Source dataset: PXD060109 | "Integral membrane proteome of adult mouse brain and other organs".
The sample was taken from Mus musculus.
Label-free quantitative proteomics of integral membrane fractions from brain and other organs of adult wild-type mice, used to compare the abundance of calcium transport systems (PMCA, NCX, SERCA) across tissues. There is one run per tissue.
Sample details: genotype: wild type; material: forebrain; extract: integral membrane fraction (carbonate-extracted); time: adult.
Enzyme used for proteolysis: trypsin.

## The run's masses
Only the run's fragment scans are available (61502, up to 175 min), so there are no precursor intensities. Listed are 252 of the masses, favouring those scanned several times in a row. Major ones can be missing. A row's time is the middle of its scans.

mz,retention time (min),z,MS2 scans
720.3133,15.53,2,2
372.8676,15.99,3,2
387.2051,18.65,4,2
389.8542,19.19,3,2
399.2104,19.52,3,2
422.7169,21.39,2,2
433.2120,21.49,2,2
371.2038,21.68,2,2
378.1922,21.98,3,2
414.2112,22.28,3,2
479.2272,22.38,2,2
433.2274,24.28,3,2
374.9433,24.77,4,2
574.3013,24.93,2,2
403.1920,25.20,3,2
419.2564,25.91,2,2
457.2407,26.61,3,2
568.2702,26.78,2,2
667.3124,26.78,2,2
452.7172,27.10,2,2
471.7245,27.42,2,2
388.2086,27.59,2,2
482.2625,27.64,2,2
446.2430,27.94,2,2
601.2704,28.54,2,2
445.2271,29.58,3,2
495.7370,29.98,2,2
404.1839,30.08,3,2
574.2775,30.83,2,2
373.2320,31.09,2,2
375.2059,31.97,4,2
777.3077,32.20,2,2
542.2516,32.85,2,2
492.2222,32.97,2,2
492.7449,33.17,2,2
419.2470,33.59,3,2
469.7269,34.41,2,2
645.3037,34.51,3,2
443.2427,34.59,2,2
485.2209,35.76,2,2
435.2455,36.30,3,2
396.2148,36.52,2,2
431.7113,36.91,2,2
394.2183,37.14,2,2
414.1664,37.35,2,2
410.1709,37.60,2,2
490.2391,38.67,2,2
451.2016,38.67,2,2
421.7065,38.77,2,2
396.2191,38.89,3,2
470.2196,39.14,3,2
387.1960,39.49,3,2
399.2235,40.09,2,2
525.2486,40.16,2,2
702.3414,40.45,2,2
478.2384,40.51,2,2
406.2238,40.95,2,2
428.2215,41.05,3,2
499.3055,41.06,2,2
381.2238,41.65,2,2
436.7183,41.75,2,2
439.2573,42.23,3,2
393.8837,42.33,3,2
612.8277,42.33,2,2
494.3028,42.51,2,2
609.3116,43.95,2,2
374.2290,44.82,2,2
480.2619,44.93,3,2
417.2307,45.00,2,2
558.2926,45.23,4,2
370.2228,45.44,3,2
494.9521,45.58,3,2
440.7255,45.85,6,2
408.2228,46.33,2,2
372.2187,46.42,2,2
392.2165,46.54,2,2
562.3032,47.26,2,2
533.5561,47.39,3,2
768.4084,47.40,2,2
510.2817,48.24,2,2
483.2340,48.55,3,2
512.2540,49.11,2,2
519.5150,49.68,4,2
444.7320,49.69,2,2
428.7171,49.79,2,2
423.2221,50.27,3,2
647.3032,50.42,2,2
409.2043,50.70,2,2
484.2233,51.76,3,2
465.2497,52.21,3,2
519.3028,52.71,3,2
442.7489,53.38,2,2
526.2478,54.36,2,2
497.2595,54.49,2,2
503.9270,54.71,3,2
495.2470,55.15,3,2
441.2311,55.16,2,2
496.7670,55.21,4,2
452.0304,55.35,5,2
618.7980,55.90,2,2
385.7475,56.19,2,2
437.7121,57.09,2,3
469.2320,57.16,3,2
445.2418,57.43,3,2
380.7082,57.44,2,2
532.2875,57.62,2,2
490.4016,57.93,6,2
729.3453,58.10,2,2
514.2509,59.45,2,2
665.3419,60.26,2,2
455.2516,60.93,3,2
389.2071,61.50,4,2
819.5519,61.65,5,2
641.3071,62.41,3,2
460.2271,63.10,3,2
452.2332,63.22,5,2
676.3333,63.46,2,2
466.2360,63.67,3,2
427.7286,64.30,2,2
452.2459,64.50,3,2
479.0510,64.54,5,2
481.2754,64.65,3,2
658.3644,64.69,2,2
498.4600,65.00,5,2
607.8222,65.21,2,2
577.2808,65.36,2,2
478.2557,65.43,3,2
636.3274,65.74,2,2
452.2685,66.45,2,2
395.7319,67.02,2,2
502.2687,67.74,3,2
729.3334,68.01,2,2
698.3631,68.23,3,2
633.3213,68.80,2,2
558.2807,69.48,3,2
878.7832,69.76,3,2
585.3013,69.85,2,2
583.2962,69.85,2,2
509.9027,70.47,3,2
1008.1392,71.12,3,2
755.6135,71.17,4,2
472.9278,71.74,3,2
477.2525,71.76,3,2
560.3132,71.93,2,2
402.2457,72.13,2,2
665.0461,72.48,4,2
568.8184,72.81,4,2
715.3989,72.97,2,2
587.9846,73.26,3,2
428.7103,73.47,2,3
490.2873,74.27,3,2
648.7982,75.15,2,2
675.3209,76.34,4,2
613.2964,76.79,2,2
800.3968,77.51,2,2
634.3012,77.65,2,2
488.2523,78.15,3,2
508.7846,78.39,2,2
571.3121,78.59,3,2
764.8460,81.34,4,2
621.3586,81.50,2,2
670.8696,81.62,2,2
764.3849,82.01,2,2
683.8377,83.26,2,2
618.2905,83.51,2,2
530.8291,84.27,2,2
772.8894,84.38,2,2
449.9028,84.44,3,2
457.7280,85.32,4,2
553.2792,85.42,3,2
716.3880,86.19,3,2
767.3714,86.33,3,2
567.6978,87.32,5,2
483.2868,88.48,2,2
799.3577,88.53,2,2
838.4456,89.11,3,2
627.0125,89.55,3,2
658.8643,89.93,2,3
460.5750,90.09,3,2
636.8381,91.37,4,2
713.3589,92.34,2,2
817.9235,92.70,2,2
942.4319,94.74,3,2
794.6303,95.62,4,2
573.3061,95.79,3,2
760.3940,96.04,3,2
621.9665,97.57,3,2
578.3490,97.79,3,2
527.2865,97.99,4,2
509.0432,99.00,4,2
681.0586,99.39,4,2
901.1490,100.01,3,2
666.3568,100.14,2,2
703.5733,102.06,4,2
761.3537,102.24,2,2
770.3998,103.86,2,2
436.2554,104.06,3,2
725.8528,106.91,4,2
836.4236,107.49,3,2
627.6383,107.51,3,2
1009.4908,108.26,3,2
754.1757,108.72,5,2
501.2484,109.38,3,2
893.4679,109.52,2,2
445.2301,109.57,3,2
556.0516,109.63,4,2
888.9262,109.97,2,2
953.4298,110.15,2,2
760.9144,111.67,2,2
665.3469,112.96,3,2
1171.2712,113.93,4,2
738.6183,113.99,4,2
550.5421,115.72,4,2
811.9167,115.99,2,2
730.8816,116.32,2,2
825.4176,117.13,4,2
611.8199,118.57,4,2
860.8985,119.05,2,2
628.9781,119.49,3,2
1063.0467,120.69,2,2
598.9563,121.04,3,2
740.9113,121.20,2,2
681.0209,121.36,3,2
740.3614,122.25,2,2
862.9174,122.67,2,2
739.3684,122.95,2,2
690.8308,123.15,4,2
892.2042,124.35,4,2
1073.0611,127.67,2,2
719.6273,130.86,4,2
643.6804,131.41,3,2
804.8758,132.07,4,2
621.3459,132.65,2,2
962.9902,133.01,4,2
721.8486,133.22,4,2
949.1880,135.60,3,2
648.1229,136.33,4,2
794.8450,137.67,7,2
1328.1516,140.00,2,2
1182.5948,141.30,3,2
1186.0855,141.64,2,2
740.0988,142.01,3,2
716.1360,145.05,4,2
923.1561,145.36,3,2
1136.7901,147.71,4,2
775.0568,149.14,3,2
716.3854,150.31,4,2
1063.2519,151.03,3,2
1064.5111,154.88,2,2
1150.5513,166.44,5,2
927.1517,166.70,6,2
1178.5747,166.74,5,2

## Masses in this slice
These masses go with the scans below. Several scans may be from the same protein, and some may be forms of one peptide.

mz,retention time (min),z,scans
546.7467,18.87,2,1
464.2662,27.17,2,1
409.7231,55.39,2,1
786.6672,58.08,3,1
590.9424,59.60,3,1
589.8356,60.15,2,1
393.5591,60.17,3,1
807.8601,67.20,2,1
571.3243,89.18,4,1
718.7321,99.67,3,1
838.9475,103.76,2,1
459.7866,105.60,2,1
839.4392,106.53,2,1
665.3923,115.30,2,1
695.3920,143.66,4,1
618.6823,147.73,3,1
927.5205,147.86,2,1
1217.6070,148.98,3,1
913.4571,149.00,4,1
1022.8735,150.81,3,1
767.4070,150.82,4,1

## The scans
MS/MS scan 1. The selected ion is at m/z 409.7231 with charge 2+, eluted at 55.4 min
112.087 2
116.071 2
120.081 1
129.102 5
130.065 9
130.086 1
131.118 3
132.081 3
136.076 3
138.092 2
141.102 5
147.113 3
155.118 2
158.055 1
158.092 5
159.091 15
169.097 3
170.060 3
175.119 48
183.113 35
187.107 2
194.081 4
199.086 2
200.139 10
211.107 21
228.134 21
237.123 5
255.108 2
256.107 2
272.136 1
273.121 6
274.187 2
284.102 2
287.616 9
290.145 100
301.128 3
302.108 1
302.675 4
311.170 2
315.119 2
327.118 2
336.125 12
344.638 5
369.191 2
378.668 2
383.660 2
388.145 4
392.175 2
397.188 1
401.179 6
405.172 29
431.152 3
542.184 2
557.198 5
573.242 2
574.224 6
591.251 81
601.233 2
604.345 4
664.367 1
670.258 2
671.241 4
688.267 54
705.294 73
Interpreted peaks: nothing assigned
Interpretation: unassigned

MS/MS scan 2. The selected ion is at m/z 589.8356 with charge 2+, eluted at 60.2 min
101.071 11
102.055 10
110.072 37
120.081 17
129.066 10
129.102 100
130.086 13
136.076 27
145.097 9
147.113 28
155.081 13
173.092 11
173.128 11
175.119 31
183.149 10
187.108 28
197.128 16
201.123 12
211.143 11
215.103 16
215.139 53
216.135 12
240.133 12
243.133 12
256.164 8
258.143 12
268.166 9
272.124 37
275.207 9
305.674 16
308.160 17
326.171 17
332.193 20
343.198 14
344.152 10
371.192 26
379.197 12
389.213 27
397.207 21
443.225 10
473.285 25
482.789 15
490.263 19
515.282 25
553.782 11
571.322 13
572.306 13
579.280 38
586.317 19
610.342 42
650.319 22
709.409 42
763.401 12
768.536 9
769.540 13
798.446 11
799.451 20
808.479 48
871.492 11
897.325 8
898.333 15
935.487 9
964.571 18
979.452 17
Interpreted peaks: 175.12 y1, 473.29 y5, 610.34 y6, 305.67 y6 2+, 709.41 y7, 808.48 y8, 964.57 y10, 482.79 y10 2+, 215.10 b2, 272.12 b3, 371.19 b4, 187.11 a2, 343.20 a4, 256.16 internal-VGV, 110.07 H immonium
Interpretation: DVGVVVHGVAAR
Posterior probability: 0.99
Source protein: Phospholipase D2 (Pld2, P97813)

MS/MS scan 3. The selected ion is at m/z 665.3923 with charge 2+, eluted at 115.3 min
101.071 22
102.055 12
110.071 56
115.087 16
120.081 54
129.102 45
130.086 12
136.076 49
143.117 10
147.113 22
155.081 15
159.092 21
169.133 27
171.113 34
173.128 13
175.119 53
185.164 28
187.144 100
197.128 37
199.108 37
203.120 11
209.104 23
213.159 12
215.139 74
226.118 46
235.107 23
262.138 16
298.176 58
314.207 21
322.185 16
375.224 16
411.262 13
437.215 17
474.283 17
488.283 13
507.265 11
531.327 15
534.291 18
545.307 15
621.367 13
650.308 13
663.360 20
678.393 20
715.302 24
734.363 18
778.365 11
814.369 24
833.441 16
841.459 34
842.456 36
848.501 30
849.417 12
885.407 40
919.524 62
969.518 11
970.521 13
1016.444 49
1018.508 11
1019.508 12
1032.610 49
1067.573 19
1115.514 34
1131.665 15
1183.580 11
Interpreted peaks: 147.11 y1, 262.14 y2, 375.22 y3, 474.28 y4, 621.37 y5, 848.50 y8, 919.52 y9, 1032.61 y10, 1131.67 y11, 199.11 b2, 298.18 b3, 411.26 b4, 129.10 y1-H2O, 130.09 y1-NH3, 171.11 a2, 120.08 F immonium
Interpretation: TPVIAGGIFVIDK
Posterior probability: 0.99
Source protein: Polypeptide N-acetylgalactosaminyltransferase 16 (Galnt16, Q9JJ61)
Probably mixed in: DFPQYFAVVSR, charge 2, m/z 664.83; its peaks: 175.12 y1, 531.33 y5, 678.39 y6, 841.46 y7, 969.52 y8

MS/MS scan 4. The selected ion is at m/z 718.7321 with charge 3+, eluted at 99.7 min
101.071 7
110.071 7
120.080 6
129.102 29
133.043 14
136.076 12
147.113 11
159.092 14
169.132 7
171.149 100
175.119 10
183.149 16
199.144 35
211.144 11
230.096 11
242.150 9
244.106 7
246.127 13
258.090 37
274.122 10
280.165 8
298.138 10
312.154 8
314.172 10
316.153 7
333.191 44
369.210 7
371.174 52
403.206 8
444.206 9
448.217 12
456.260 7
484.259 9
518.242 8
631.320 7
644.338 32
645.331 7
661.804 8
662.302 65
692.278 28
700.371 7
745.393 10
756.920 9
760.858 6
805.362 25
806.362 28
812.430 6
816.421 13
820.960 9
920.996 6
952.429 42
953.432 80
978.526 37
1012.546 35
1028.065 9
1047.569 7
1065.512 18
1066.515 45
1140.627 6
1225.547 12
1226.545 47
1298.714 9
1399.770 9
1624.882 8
Interpreted peaks: 147.11 y1, 333.19 y2, 448.22 y3, 644.34 y5, 745.39 y6, 816.42 y7, 1012.55 y9, 1140.63 y10, 1298.71 y12, 1399.77 y13, 700.37 y13 2+, 756.92 y14 2+, 820.96 y15 2+, 921.00 y17 2+, 978.53 y18 2+, 1028.07 y19 2+, 199.14 b2, 314.17 b3, 129.10 y1-H2O, 812.43 y15-NH3 2+, 171.15 a2, 298.14 internal-DSL-H2O, 312.15 internal-PVD, 316.15 internal-DSL, 369.21 internal-PVAT, 444.21 internal-DSLQ, 101.07 Q immonium, 159.09 W immonium
Interpretation: VVDSLQLTGTKPVATPVDWK
Posterior probability: 0.99
Source protein: Peroxiredoxin-6 (Prdx6, O08709)
Probably mixed in: LPC[Carbamidomethyl]IFIC[Carbamidomethyl]ENNR, charge 2, m/z 718.35; its peaks: 175.12 y1, 211.14 b2, 371.17 b3, 403.21 y3, 484.26 b4, 692.28 y5, 805.36 y6, 952.43 y7, 1065.51 y8, 1225.55 y9

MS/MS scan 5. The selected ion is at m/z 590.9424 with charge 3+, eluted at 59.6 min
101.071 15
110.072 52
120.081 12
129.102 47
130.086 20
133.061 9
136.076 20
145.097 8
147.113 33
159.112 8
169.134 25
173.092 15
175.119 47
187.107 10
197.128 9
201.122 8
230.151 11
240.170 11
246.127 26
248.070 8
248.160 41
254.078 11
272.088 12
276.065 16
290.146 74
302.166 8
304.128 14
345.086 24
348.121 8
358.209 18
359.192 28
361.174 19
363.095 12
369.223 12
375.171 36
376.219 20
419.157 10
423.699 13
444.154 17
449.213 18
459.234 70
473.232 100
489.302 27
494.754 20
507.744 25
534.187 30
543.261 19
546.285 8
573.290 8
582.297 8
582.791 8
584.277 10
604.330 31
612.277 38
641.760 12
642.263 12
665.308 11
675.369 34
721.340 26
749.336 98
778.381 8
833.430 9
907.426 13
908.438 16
Interpreted peaks: 147.11 y1, 248.16 y2, 376.22 y3, 489.30 y4, 604.33 y5, 675.37 y6, 449.21 b3, 612.28 b4, 749.34 b5, 375.17 b5 2+, 423.70 b6 2+, 473.23 b7 2+, 641.76 b10 2+, 129.10 y1-H2O, 130.09 y1-NH3, 230.15 y2-H2O, 358.21 y3-H2O, 359.19 y3-NH3, 907.43 y8-H2O, 721.34 a5, 169.13 internal-PV-CO, 197.13 internal-PV, 348.12 internal-PVC[Trioxidation], 419.16 internal-PVC[Trioxidation]A, 534.19 internal-PVC[Trioxidation]AD, 101.07 Q immonium, 110.07 H immonium, 136.08 Y immonium, 642.26 b10 2+ M+1
Interpretation: RYEYHPVC[Trioxidation]ADLQTK
Posterior probability: 0.90
Source protein: MICOS complex subunit Mic19 (Chchd3, Q9CRB9)

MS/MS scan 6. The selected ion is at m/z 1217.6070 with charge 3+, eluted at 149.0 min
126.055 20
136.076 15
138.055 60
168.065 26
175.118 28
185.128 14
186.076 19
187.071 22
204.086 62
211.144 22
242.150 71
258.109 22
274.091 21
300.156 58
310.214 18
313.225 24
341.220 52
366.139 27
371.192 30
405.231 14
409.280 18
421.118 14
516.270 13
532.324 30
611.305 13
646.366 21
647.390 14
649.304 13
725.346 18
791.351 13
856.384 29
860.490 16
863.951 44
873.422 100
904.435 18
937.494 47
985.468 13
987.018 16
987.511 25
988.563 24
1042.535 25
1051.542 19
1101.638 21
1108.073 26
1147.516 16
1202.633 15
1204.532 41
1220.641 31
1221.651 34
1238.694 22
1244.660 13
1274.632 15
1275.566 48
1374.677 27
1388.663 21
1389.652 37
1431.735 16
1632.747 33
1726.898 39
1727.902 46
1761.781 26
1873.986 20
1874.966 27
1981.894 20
Interpreted peaks: 175.12 y1, 532.32 y4, 646.37 y5, 860.49 y7, 988.56 y8, 1101.64 y9, 1238.69 y10, 1726.90 y14, 863.95 y14 2+, 1873.99 y15, 937.49 y15 2+, 987.02 y16 2+, 187.07 b2, 300.16 b3, 371.19 b4, 791.35 b7, 904.44 b8, 1275.57 b21 2+, 1221.65 y10-NH3, 1042.54 y17-NH3 2+, 1147.52 b10-NH3, 421.12 internal-MEC[Carbamidomethyl], 136.08 Y immonium, 987.51 y16 2+ M+1, 1727.90 y14 M+1
Interpretation: DALAQEYLMEC[Carbamidomethyl]IIQVFPDEFHLQTLNPFLR
Posterior probability: 0.99
Source protein: Vacuolar protein sorting-associated protein 35 (Vps35, Q9EQH3)
Probably mixed in: GALVLGYEGWLAGYQMNFETSK, charge 2, m/z 1217.59; its peaks: 242.15 b3, 341.22 b4, 611.31 y5, 725.35 y6, 856.38 y7, 1204.53 y10

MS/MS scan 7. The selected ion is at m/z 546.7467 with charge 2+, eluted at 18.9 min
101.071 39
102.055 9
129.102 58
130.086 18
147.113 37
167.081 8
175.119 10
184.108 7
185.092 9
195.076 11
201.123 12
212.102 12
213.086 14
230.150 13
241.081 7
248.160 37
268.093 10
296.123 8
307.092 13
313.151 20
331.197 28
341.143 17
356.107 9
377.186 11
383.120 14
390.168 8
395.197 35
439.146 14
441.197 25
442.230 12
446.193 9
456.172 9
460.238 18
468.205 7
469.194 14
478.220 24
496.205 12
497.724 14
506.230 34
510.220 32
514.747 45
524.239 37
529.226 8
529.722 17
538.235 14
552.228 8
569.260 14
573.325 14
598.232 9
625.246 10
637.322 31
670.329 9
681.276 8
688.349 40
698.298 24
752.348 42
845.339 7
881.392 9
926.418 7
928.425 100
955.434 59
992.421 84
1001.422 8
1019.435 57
Interpreted peaks: nothing assigned
Interpretation: no confident match

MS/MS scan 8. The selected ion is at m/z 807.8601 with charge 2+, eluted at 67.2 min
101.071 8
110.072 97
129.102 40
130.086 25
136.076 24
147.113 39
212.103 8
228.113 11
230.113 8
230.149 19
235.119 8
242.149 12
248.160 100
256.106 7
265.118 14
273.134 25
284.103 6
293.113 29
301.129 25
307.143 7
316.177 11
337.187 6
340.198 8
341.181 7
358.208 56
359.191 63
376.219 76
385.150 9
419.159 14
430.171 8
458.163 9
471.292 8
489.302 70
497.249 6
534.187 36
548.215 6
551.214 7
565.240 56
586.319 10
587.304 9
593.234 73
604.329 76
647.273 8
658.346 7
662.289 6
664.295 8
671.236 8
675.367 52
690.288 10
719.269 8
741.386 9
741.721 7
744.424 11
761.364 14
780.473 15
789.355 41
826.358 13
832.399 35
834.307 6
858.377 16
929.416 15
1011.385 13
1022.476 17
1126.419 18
Relative to scan 5, the neutral mass is about 156.10 Da lighter. The peaks in common include scan 5's y1, y2, y3, y4, y5 and y6. Moved by the same mass: that scan's b3 to 293.11 (b2 here), b5 to 593.23 (b4 here).
Interpreted peaks: 147.11 y1, 248.16 y2, 376.22 y3, 489.30 y4, 604.33 y5, 675.37 y6, 826.36 y7, 1022.48 y9, 293.11 b2, 593.23 b4, 690.29 b5, 789.36 b6, 1011.39 b8, 1126.42 b9, 129.10 y1-H2O, 130.09 y1-NH3, 230.15 y2-H2O, 358.21 y3-H2O, 359.19 y3-NH3, 471.29 y4-H2O, 586.32 y5-H2O, 587.30 y5-NH3, 658.35 y6-NH3, 265.12 a2, 565.24 a4, 662.29 a5, 761.36 a6, 212.10 internal-QT-H2O, 230.11 internal-QT, 235.12 internal-HP, 242.15 internal-LQ, 273.13 internal-YH-CO, 301.13 internal-YH, 419.16 internal-PVC[Trioxidation]A, 430.17 internal-EYH, 497.25 internal-YHPV, 534.19 internal-PVC[Trioxidation]AD, 647.27 internal-PVC[Trioxidation]ADL, 101.07 Q immonium, 110.07 H immonium, 136.08 Y immonium
Interpretation: YEYHPVC[Trioxidation]ADLQTK
Posterior probability: 0.90
Source protein: MICOS complex subunit Mic19 (Chchd3, Q9CRB9)

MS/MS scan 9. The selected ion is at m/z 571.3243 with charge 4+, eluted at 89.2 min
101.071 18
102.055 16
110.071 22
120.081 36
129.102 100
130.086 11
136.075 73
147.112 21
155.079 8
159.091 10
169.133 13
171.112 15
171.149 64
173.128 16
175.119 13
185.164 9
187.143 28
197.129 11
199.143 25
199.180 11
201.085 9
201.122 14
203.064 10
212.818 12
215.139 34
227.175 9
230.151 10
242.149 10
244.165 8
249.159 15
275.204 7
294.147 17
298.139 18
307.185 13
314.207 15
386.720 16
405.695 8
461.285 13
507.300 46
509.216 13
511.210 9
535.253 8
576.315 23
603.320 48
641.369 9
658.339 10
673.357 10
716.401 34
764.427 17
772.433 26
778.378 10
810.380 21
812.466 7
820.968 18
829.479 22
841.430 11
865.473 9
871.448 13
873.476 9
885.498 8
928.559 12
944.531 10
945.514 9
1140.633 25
Relative to scan 4, this peptide measures about 128.09 Da heavier. The peaks in common include that scan's b2 and y1. Moved by the same mass: that scan's y2 to 461.29 (y3 here), y3 to 576.32 (y4 here), y5 to 772.43 (y6 here), y6 to 873.48 (y7 here), y9 to 1140.63 (y10 here).
Interpreted peaks: 147.11 y1, 275.20 y2, 461.29 y3, 576.32 y4, 772.43 y6, 386.72 y6 2+, 873.48 y7, 1140.63 y10, 764.43 y14 2+, 820.97 y15 2+, 199.14 b2, 129.10 y1-H2O, 130.09 y1-NH3, 812.47 y15-NH3 2+, 171.15 a2, 101.07 Q immonium, 159.09 W immonium
Interpretation: VVDSLQLTGTKPVATPVDWKK
Posterior probability: 0.99
Source protein: Peroxiredoxin-6 (Prdx6, O08709)
Probably mixed in: TLVLIGASGVGR, charge 2, m/z 571.85; its peaks: 175.12 y1, 215.14 b2, 314.21 b3, 603.32 y7, 716.40 y8, 829.48 y9, 928.56 y10

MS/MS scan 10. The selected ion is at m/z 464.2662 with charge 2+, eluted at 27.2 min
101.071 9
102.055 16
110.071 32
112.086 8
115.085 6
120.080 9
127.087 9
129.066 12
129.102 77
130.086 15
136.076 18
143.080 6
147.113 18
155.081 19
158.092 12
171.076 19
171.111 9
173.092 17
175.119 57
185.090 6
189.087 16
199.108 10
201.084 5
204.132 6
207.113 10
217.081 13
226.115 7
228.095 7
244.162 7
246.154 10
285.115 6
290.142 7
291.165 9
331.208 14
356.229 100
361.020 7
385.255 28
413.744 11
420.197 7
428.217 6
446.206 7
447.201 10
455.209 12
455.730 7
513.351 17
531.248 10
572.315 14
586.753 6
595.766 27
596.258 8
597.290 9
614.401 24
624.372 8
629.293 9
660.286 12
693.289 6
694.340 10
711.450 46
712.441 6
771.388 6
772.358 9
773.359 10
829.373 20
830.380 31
Interpreted peaks: 175.12 y1, 385.26 y3, 513.35 y4, 614.40 y5, 711.45 y6, 356.23 y6 2+, 413.74 y7 2+, 217.08 b2, 158.09 y1-NH3, 189.09 a2, 112.09 R-NH3 immonium
Interpretation: TDPTKPIR
Posterior probability: 0.99
Source protein: Polypeptide N-acetylgalactosaminyltransferase 16 (Galnt16, Q9JJ61)

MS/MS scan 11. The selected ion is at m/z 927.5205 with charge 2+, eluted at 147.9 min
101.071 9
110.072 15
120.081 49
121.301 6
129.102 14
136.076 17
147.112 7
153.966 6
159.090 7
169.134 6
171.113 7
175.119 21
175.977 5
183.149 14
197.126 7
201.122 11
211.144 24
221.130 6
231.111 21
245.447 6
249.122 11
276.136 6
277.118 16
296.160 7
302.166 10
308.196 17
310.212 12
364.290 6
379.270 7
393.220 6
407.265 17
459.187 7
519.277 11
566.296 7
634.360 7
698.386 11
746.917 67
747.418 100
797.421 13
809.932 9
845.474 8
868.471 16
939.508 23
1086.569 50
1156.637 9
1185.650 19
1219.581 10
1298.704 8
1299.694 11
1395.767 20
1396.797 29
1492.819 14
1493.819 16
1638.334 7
Interpreted peaks: 175.12 y1, 393.22 y3, 634.36 y5, 797.42 y6, 868.47 y7, 939.51 y8, 1086.57 y9, 1185.65 y10, 1298.70 y11, 1395.77 y12, 698.39 y12 2+, 1492.82 y13, 746.92 y13 2+, 249.12 b2, 845.47 y15-NH3 2+, 231.11 b2-H2O, 221.13 a2, 183.15 internal-LP-CO, 211.14 internal-LP, 308.20 internal-LPP, 310.21 internal-PLV, 407.27 internal-PPLV, 101.07 Q immonium, 120.08 F immonium, 136.08 Y immonium, 747.42 y13 2+ M+1, 1493.82 y13 M+1
Interpretation: FTLPPLVFAAYQLAFR
Posterior probability: 0.99
Source protein: Vacuolar protein sorting-associated protein 35 (Vps35, Q9EQH3)

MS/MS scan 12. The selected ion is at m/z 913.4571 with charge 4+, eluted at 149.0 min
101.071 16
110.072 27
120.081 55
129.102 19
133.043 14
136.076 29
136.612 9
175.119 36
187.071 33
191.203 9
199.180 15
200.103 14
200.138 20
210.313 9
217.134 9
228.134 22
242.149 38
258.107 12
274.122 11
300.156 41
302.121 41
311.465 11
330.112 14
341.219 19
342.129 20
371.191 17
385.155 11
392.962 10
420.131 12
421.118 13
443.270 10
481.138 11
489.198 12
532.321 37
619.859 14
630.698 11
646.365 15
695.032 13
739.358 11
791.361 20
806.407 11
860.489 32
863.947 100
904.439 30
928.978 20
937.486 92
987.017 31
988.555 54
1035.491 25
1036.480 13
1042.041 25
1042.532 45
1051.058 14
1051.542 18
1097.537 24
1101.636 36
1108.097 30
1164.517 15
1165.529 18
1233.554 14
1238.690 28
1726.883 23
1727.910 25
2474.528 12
The same neutral mass as scan 6, in a different charge state and at about the same time. Shared peaks include scan 6's y7, y8, y9, y10, y14, y14 2+, y15 2+ and y16 2+.
Interpreted peaks: 175.12 y1, 532.32 y4, 646.37 y5, 860.49 y7, 988.56 y8, 1101.64 y9, 1238.69 y10, 619.86 y10 2+, 1726.88 y14, 863.95 y14 2+, 937.49 y15 2+, 987.02 y16 2+, 1051.06 y17 2+, 1051.54 y25 3+, 187.07 b2, 300.16 b3, 371.19 b4, 791.36 b7, 904.44 b8, 1035.49 b9, 1164.52 b10, 806.41 y13-H2O 2+, 928.98 y15-NH3 2+, 1042.04 y17-H2O 2+, 1042.53 y17-NH3 2+, 200.10 internal-AQ, 200.14 internal-QV-CO, 228.13 internal-QV, 242.15 internal-IQ, 258.11 internal-QE, 274.12 internal-C[Carbamidomethyl]I, 341.22 internal-IQV, 342.13 internal-PDE, 421.12 internal-MEC[Carbamidomethyl], 489.20 internal-FPDE, 101.07 Q immonium, 110.07 H immonium, 120.08 F immonium, 133.04 C(cam) immonium, 136.08 Y immonium, 1165.53 b10 M+1
Interpretation: DALAQEYLMEC[Carbamidomethyl]IIQVFPDEFHLQTLNPFLR
Posterior probability: 0.99
Source protein: Vacuolar protein sorting-associated protein 35 (Vps35, Q9EQH3)

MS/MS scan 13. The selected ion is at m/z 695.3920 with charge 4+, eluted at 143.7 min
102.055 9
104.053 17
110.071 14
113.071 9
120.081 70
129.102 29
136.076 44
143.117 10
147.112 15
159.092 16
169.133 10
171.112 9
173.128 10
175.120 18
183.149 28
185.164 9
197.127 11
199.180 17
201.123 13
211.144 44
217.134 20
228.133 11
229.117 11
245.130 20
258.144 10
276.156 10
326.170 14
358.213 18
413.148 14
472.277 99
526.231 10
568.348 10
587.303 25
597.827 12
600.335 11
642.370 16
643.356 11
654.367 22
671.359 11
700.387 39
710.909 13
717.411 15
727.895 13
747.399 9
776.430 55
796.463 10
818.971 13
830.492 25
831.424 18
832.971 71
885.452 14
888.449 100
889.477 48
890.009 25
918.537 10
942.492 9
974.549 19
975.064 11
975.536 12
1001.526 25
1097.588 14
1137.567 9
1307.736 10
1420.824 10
Interpreted peaks: 147.11 y1, 276.16 y2, 472.28 y4, 587.30 y5, 700.39 y6, 831.42 y7, 888.45 y8, 1001.53 y9, 211.14 b2, 358.21 b3, 568.35 b5, 796.46 b7, 776.43 b14 2+, 832.97 b15 2+, 129.10 y1-H2O, 258.14 y2-H2O, 1097.59 y10-NH3, 183.15 a2, 143.12 internal-LG-CO, 169.13 internal-PV-CO, 171.11 internal-LG, 197.13 internal-PV, 201.12 internal-ID-CO, 217.13 internal-PF-CO, 229.12 internal-ID, 245.13 internal-PF, 326.17 internal-LDP, 102.06 E immonium, 104.05 M immonium, 120.08 F immonium
Interpretation: LPFPIIDDKGRDLAILLGMLDPVEK
Posterior probability: 0.99
Source protein: Peroxiredoxin-6 (Prdx6, O08709)

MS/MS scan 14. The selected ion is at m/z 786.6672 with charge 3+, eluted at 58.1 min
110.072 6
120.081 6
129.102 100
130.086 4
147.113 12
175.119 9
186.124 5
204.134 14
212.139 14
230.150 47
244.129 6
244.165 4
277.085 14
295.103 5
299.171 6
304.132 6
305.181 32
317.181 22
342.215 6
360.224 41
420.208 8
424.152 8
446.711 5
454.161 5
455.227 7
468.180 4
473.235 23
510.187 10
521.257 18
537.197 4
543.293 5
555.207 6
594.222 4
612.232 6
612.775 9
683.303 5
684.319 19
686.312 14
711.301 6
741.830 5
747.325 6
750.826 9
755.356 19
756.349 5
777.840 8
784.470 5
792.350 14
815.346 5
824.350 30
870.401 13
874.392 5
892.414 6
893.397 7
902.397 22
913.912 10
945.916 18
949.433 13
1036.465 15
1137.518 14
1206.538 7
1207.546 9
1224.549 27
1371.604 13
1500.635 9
Interpreted peaks: nothing assigned
Interpretation: unassigned

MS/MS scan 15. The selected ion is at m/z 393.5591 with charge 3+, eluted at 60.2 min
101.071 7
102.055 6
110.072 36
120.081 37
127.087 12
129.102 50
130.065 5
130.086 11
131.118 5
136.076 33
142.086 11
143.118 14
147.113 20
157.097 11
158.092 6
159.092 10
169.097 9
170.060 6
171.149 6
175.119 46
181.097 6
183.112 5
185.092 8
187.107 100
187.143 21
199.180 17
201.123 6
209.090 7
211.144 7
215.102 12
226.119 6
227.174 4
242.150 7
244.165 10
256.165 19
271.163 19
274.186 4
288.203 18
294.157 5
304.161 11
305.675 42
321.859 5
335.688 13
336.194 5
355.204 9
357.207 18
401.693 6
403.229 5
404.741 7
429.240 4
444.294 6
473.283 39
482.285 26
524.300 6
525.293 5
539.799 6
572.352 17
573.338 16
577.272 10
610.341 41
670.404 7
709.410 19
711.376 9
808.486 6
Same neutral mass as scan 2, at another charge and at about the same time. Shared peaks include that scan's b2, y1, y5, y6, y6 2+ and y7.
Interpreted peaks: 175.12 y1, 473.28 y5, 610.34 y6, 305.68 y6 2+, 709.41 y7, 355.20 y7 2+, 404.74 y8 2+, 215.10 b2, 158.09 y1-NH3, 187.11 a2, 242.15 internal-VAA, 256.17 internal-VGV, 294.16 internal-VHG, 110.07 H immonium
Interpretation: DVGVVVHGVAAR
Posterior probability: 0.99
Source protein: Phospholipase D2 (Pld2, P97813)

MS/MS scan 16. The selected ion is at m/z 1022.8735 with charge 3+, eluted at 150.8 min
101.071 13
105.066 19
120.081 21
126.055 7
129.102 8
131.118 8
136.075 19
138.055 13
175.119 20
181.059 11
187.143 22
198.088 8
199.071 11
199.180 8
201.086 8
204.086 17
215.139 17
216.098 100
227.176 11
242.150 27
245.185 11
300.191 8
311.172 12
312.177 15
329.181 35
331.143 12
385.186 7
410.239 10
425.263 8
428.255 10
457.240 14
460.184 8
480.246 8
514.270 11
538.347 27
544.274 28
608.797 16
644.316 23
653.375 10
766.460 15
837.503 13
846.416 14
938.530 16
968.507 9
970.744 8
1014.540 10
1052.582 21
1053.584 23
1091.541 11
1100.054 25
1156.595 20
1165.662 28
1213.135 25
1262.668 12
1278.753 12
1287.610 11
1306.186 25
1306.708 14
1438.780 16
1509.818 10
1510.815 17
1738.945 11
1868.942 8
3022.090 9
Interpreted peaks: 175.12 y1, 312.18 y2, 425.26 y3, 538.35 y4, 653.38 y5, 766.46 y6, 837.50 y7, 938.53 y8, 1052.58 y9, 1165.66 y10, 1278.75 y11, 1438.78 y12, 1509.82 y13, 1738.95 y15, 216.10 b2, 329.18 b3, 457.24 b4, 544.27 b5, 410.24 y7-H2O 2+, 198.09 b2-H2O, 199.07 b2-NH3, 311.17 b3-H2O, 199.18 internal-LL-CO, 227.18 internal-LL, 242.15 internal-QL, 300.19 internal-SVL, 331.14 internal-LC[Carbamidomethyl]G, 460.18 internal-C[Carbamidomethyl]GIE, 101.07 Q immonium, 1053.58 y9 M+1, 1510.82 y13 M+1
Interpretation: SQLQSVLLC[Carbamidomethyl]GIETQAC[Carbamidomethyl]ILNTALDLLHR
Posterior probability: 0.99
Source protein: Isochorismatase domain-containing protein 2A (Isoc2a, P85094)

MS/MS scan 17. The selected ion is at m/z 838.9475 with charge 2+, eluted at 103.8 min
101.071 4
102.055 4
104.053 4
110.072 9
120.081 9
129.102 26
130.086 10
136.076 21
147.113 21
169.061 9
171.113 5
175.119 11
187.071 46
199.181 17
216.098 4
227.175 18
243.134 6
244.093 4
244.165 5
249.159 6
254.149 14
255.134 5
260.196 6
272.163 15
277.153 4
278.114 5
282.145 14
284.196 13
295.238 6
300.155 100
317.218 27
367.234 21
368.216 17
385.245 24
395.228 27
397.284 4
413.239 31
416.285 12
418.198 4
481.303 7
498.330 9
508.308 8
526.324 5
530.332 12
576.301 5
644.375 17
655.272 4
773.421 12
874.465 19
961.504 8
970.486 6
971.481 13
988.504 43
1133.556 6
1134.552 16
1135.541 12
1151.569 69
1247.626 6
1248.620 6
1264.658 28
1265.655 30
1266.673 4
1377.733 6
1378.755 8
Interpreted peaks: 147.11 y1, 260.20 y2, 317.22 y3, 416.29 y4, 530.33 y5, 644.38 y6, 773.42 y7, 874.47 y8, 988.50 y9, 1151.57 y10, 1264.66 y11, 1377.73 y12, 187.07 b2, 300.16 b3, 413.24 b4, 526.32 b5, 129.10 y1-H2O, 130.09 y1-NH3, 970.49 y9-H2O, 971.48 y9-NH3, 1133.56 y10-H2O, 1134.55 y10-NH3, 1247.63 y11-NH3, 169.06 b2-H2O, 282.15 b3-H2O, 395.23 b4-H2O, 508.31 b5-H2O, 102.06 a1, 272.16 a3, 385.25 a4, 498.33 a5, 171.11 internal-GL, 199.18 internal-LL-CO, 216.10 internal-NT, 227.18 internal-LL, 244.09 internal-EN, 249.16 internal-LY-CO, 277.15 internal-LY, 278.11 internal-YN, 284.20 internal-GLL, 397.28 internal-GLLL, 136.08 Y immonium, 1248.62 y11-NH3 M+1, 1265.66 y11 M+1
Interpretation: EGLLLYNTENNVGLK
Posterior probability: 0.99
Source protein: Tetraspanin-9 (Tspan9, Q8BJU2)

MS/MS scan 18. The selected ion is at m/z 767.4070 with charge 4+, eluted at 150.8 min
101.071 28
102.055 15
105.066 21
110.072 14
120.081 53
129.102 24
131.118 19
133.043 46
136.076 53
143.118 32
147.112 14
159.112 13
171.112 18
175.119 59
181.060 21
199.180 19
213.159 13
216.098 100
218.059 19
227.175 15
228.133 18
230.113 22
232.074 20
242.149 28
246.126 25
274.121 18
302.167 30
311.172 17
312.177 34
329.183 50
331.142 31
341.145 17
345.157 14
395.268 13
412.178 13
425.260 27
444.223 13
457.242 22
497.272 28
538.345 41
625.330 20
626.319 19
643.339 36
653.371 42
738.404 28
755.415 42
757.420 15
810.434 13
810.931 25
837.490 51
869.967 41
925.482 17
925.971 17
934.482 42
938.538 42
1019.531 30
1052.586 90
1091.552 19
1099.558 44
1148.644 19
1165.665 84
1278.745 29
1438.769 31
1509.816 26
The same neutral mass as scan 16, in a different charge state and at about the same time. Shared peaks include that scan's y5, y7, y8, y9, y10, y11, y12 and y13.
Interpreted peaks: 175.12 y1, 312.18 y2, 425.26 y3, 538.35 y4, 653.37 y5, 837.49 y7, 938.54 y8, 1052.59 y9, 1165.67 y10, 1278.75 y11, 1438.77 y12, 1509.82 y13, 755.42 y13 2+, 869.97 y15 2+, 934.48 y16 2+, 1019.53 y18 2+, 1099.56 y19 2+, 216.10 b2, 329.18 b3, 457.24 b4, 643.34 b6, 1148.64 y10-NH3, 810.43 y14-H2O 2+, 810.93 y14-NH3 2+, 925.48 y16-H2O 2+, 925.97 y16-NH3 2+, 311.17 b3-H2O, 625.33 b6-H2O, 626.32 b6-NH3, 738.40 b7-H2O, 143.12 internal-GI-CO, 171.11 internal-GI, 199.18 internal-LL-CO, 213.16 internal-VL, 218.06 internal-C[Carbamidomethyl]G, 227.18 internal-LL, 228.13 internal-LN, 230.11 internal-TQ, 232.07 internal-AC[Carbamidomethyl], 242.15 internal-QL, 246.13 internal-LC[Carbamidomethyl]-CO, 274.12 internal-LC[Carbamidomethyl], 331.14 internal-LC[Carbamidomethyl]G, 345.16 internal-AC[Carbamidomethyl]I, 444.22 internal-LLC[Carbamidomethyl]G, 101.07 Q immonium, 102.06 E immonium, 110.07 H immonium, 133.04 C(cam) immonium
Interpretation: SQLQSVLLC[Carbamidomethyl]GIETQAC[Carbamidomethyl]ILNTALDLLHR
Posterior probability: 0.99
Source protein: Isochorismatase domain-containing protein 2A (Isoc2a, P85094)

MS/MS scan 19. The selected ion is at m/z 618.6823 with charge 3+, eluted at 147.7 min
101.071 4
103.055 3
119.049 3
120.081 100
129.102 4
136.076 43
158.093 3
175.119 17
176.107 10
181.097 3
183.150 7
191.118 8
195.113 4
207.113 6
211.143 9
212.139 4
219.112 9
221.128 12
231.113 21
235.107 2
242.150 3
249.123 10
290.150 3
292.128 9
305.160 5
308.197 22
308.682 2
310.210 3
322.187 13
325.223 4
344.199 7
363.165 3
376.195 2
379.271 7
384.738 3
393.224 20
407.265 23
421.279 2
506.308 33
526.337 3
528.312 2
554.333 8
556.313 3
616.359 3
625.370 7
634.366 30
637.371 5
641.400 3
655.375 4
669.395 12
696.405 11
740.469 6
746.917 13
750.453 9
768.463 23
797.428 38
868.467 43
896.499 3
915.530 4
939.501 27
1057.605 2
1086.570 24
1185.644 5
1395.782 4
Same neutral mass as scan 11, at another charge and at about the same time. Recurring here: scan 11's y5, y6, y7, y8, y9, y10, y12 and y13 2+.
Interpreted peaks: 175.12 y1, 322.19 y2, 393.22 y3, 506.31 y4, 634.37 y5, 797.43 y6, 868.47 y7, 939.50 y8, 1086.57 y9, 1185.64 y10, 1395.78 y12, 746.92 y13 2+, 249.12 b2, 556.31 b5, 669.40 b6, 768.46 b7, 915.53 b8, 1057.61 b10, 158.09 y1-NH3, 305.16 y2-NH3, 376.20 y3-NH3, 231.11 b2-H2O, 344.20 b3-H2O, 750.45 b7-H2O, 221.13 a2, 641.40 a6, 740.47 a7, 183.15 internal-LP-CO, 191.12 internal-FA-CO, 195.11 internal-PP, 207.11 internal-AY-CO, 211.14 internal-LP, 219.11 internal-FA, 235.11 internal-AY, 242.15 internal-QL, 290.15 internal-FAA, 292.13 internal-YQ, 308.20 internal-LPP, 310.21 internal-PLV, 363.17 internal-AYQ, 407.27 internal-PPLV, 421.28 internal-LPPL, 554.33 internal-PPLVF, 625.37 internal-PPLVFA, 101.07 Q immonium, 120.08 F immonium, 136.08 Y immonium
Interpretation: FTLPPLVFAAYQLAFR
Posterior probability: 0.99
Source protein: Vacuolar protein sorting-associated protein 35 (Vps35, Q9EQH3)

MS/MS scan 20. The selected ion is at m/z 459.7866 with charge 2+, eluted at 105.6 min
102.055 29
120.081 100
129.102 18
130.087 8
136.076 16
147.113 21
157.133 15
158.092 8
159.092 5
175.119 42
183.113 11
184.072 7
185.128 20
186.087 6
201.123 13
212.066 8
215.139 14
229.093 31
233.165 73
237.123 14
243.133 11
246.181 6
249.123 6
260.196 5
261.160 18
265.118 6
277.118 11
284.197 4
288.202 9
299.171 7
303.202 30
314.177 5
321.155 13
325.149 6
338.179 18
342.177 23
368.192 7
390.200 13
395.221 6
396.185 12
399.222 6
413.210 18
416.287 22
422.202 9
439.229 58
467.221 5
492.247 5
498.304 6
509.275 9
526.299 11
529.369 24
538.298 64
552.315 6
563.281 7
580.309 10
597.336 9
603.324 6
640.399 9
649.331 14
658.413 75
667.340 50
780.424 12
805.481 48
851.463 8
Interpreted peaks: 147.11 y1, 246.18 y2, 303.20 y3, 416.29 y4, 529.37 y5, 658.41 y6, 805.48 y7, 261.16 b2, 390.20 b3, 129.10 y1-H2O, 130.09 y1-NH3, 640.40 y6-H2O, 233.17 a2, 284.20 internal-IIG, 102.06 E immonium, 120.08 F immonium
Interpretation: LFEIIGVK
Posterior probability: 0.99
Source protein: Tumor necrosis factor receptor superfamily member 21 (Tnfrsf21, Q9EPU5)
Probably mixed in: NNIALALEVTYR, charge 3, m/z 459.59; its peaks: 175.12 y1, 229.09 b2, 338.18 y2, 342.18 b3, 439.23 y3, 526.30 b5, 538.30 y4, 597.34 b6, 667.34 y5, 780.42 y6, 851.46 y7

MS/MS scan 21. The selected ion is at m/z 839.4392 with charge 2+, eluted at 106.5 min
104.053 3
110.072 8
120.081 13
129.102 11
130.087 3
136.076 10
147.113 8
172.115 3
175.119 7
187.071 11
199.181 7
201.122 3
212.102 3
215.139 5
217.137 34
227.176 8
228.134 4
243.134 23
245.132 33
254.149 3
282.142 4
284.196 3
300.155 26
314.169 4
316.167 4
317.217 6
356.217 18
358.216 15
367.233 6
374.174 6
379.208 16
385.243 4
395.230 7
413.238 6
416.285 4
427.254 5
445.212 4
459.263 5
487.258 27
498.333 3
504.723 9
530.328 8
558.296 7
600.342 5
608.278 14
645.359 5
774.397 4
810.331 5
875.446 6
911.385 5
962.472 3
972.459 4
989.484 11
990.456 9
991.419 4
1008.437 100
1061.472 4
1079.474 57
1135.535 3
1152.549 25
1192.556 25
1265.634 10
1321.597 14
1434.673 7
Relative to scan 17, the neutral mass is about 0.98 Da heavier. Shared peaks include that scan's b2, b3, b4, y1, y3, y4 and y5. Moved by the same mass: scan 17's y6 to 645.36, y7 to 774.40, y8 to 875.45, y9 to 989.48, y10 to 1152.55.
Interpreted peaks: 147.11 y1, 317.22 y3, 416.29 y4, 530.33 y5, 645.36 y6, 774.40 y7, 875.45 y8, 989.48 y9, 1152.55 y10, 1265.63 y11, 187.07 b2, 300.16 b3, 413.24 b4, 129.10 y1-H2O, 130.09 y1-NH3, 972.46 y9-NH3, 282.14 b3-H2O, 395.23 b4-H2O, 385.24 a4, 284.20 internal-GLL, 136.08 Y immonium
Interpretation: EGLLLYNTEN[Deamidated]NVGLK
Posterior probability: 0.95
Source protein: Tetraspanin-9 (Tspan9, Q8BJU2)

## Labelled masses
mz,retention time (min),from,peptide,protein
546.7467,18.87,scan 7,not assigned,-
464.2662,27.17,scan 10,TDPTKPIR,Galnt16
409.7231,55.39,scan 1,not assigned,-
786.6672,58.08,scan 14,not assigned,-
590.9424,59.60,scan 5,RYEYHPVC[Trioxidation]ADLQTK,Chchd3
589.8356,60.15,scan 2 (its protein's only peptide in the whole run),DVGVVVHGVAAR,Pld2 (rests on one peptide)
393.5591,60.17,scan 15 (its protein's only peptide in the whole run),DVGVVVHGVAAR,Pld2 (rests on one peptide)
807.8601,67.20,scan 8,YEYHPVC[Trioxidation]ADLQTK,Chchd3
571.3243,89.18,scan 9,VVDSLQLTGTKPVATPVDWKK,Prdx6
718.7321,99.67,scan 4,VVDSLQLTGTKPVATPVDWK,Prdx6
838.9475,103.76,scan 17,EGLLLYNTENNVGLK,Tspan9
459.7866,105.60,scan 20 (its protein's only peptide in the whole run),LFEIIGVK,Tnfrsf21 (rests on one peptide)
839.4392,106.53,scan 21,EGLLLYNTEN[Deamidated]NVGLK,Tspan9
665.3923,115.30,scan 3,TPVIAGGIFVIDK,Galnt16
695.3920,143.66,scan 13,LPFPIIDDKGRDLAILLGMLDPVEK,Prdx6
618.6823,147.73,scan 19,FTLPPLVFAAYQLAFR,Vps35
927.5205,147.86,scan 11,FTLPPLVFAAYQLAFR,Vps35
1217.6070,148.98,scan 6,DALAQEYLMEC[Carbamidomethyl]IIQVFPDEFHLQTLNPFLR,Vps35
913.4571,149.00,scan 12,DALAQEYLMEC[Carbamidomethyl]IIQVFPDEFHLQTLNPFLR,Vps35
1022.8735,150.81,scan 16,SQLQSVLLC[Carbamidomethyl]GIETQAC[Carbamidomethyl]ILNTALDLLHR,Isoc2a
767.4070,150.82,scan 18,SQLQSVLLC[Carbamidomethyl]GIETQAC[Carbamidomethyl]ILNTALDLLHR,Isoc2a

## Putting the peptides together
- Scans 3 and 10: 2 peptides of Polypeptide N-acetylgalactosaminyltransferase 16 (Galnt16, Q9JJ61). These scans cover residues 281-301 of its 558 residues.
- Scans 4, 9 and 13: 3 peptides of Peroxiredoxin-6 (Prdx6, O08709). These scans cover residues 98-122 and 163-183 of its 224 residues.
- Scans 5 and 8: 2 peptides of MICOS complex subunit Mic19 (Chchd3, Q9CRB9). These scans cover residues 176-189 of its 227 residues.
- Scans 6, 11, 12 and 19: 2 peptides of Vacuolar protein sorting-associated protein 35 (Vps35, Q9EQH3). These scans cover residues 255-284 and 527-542 of its 796 residues.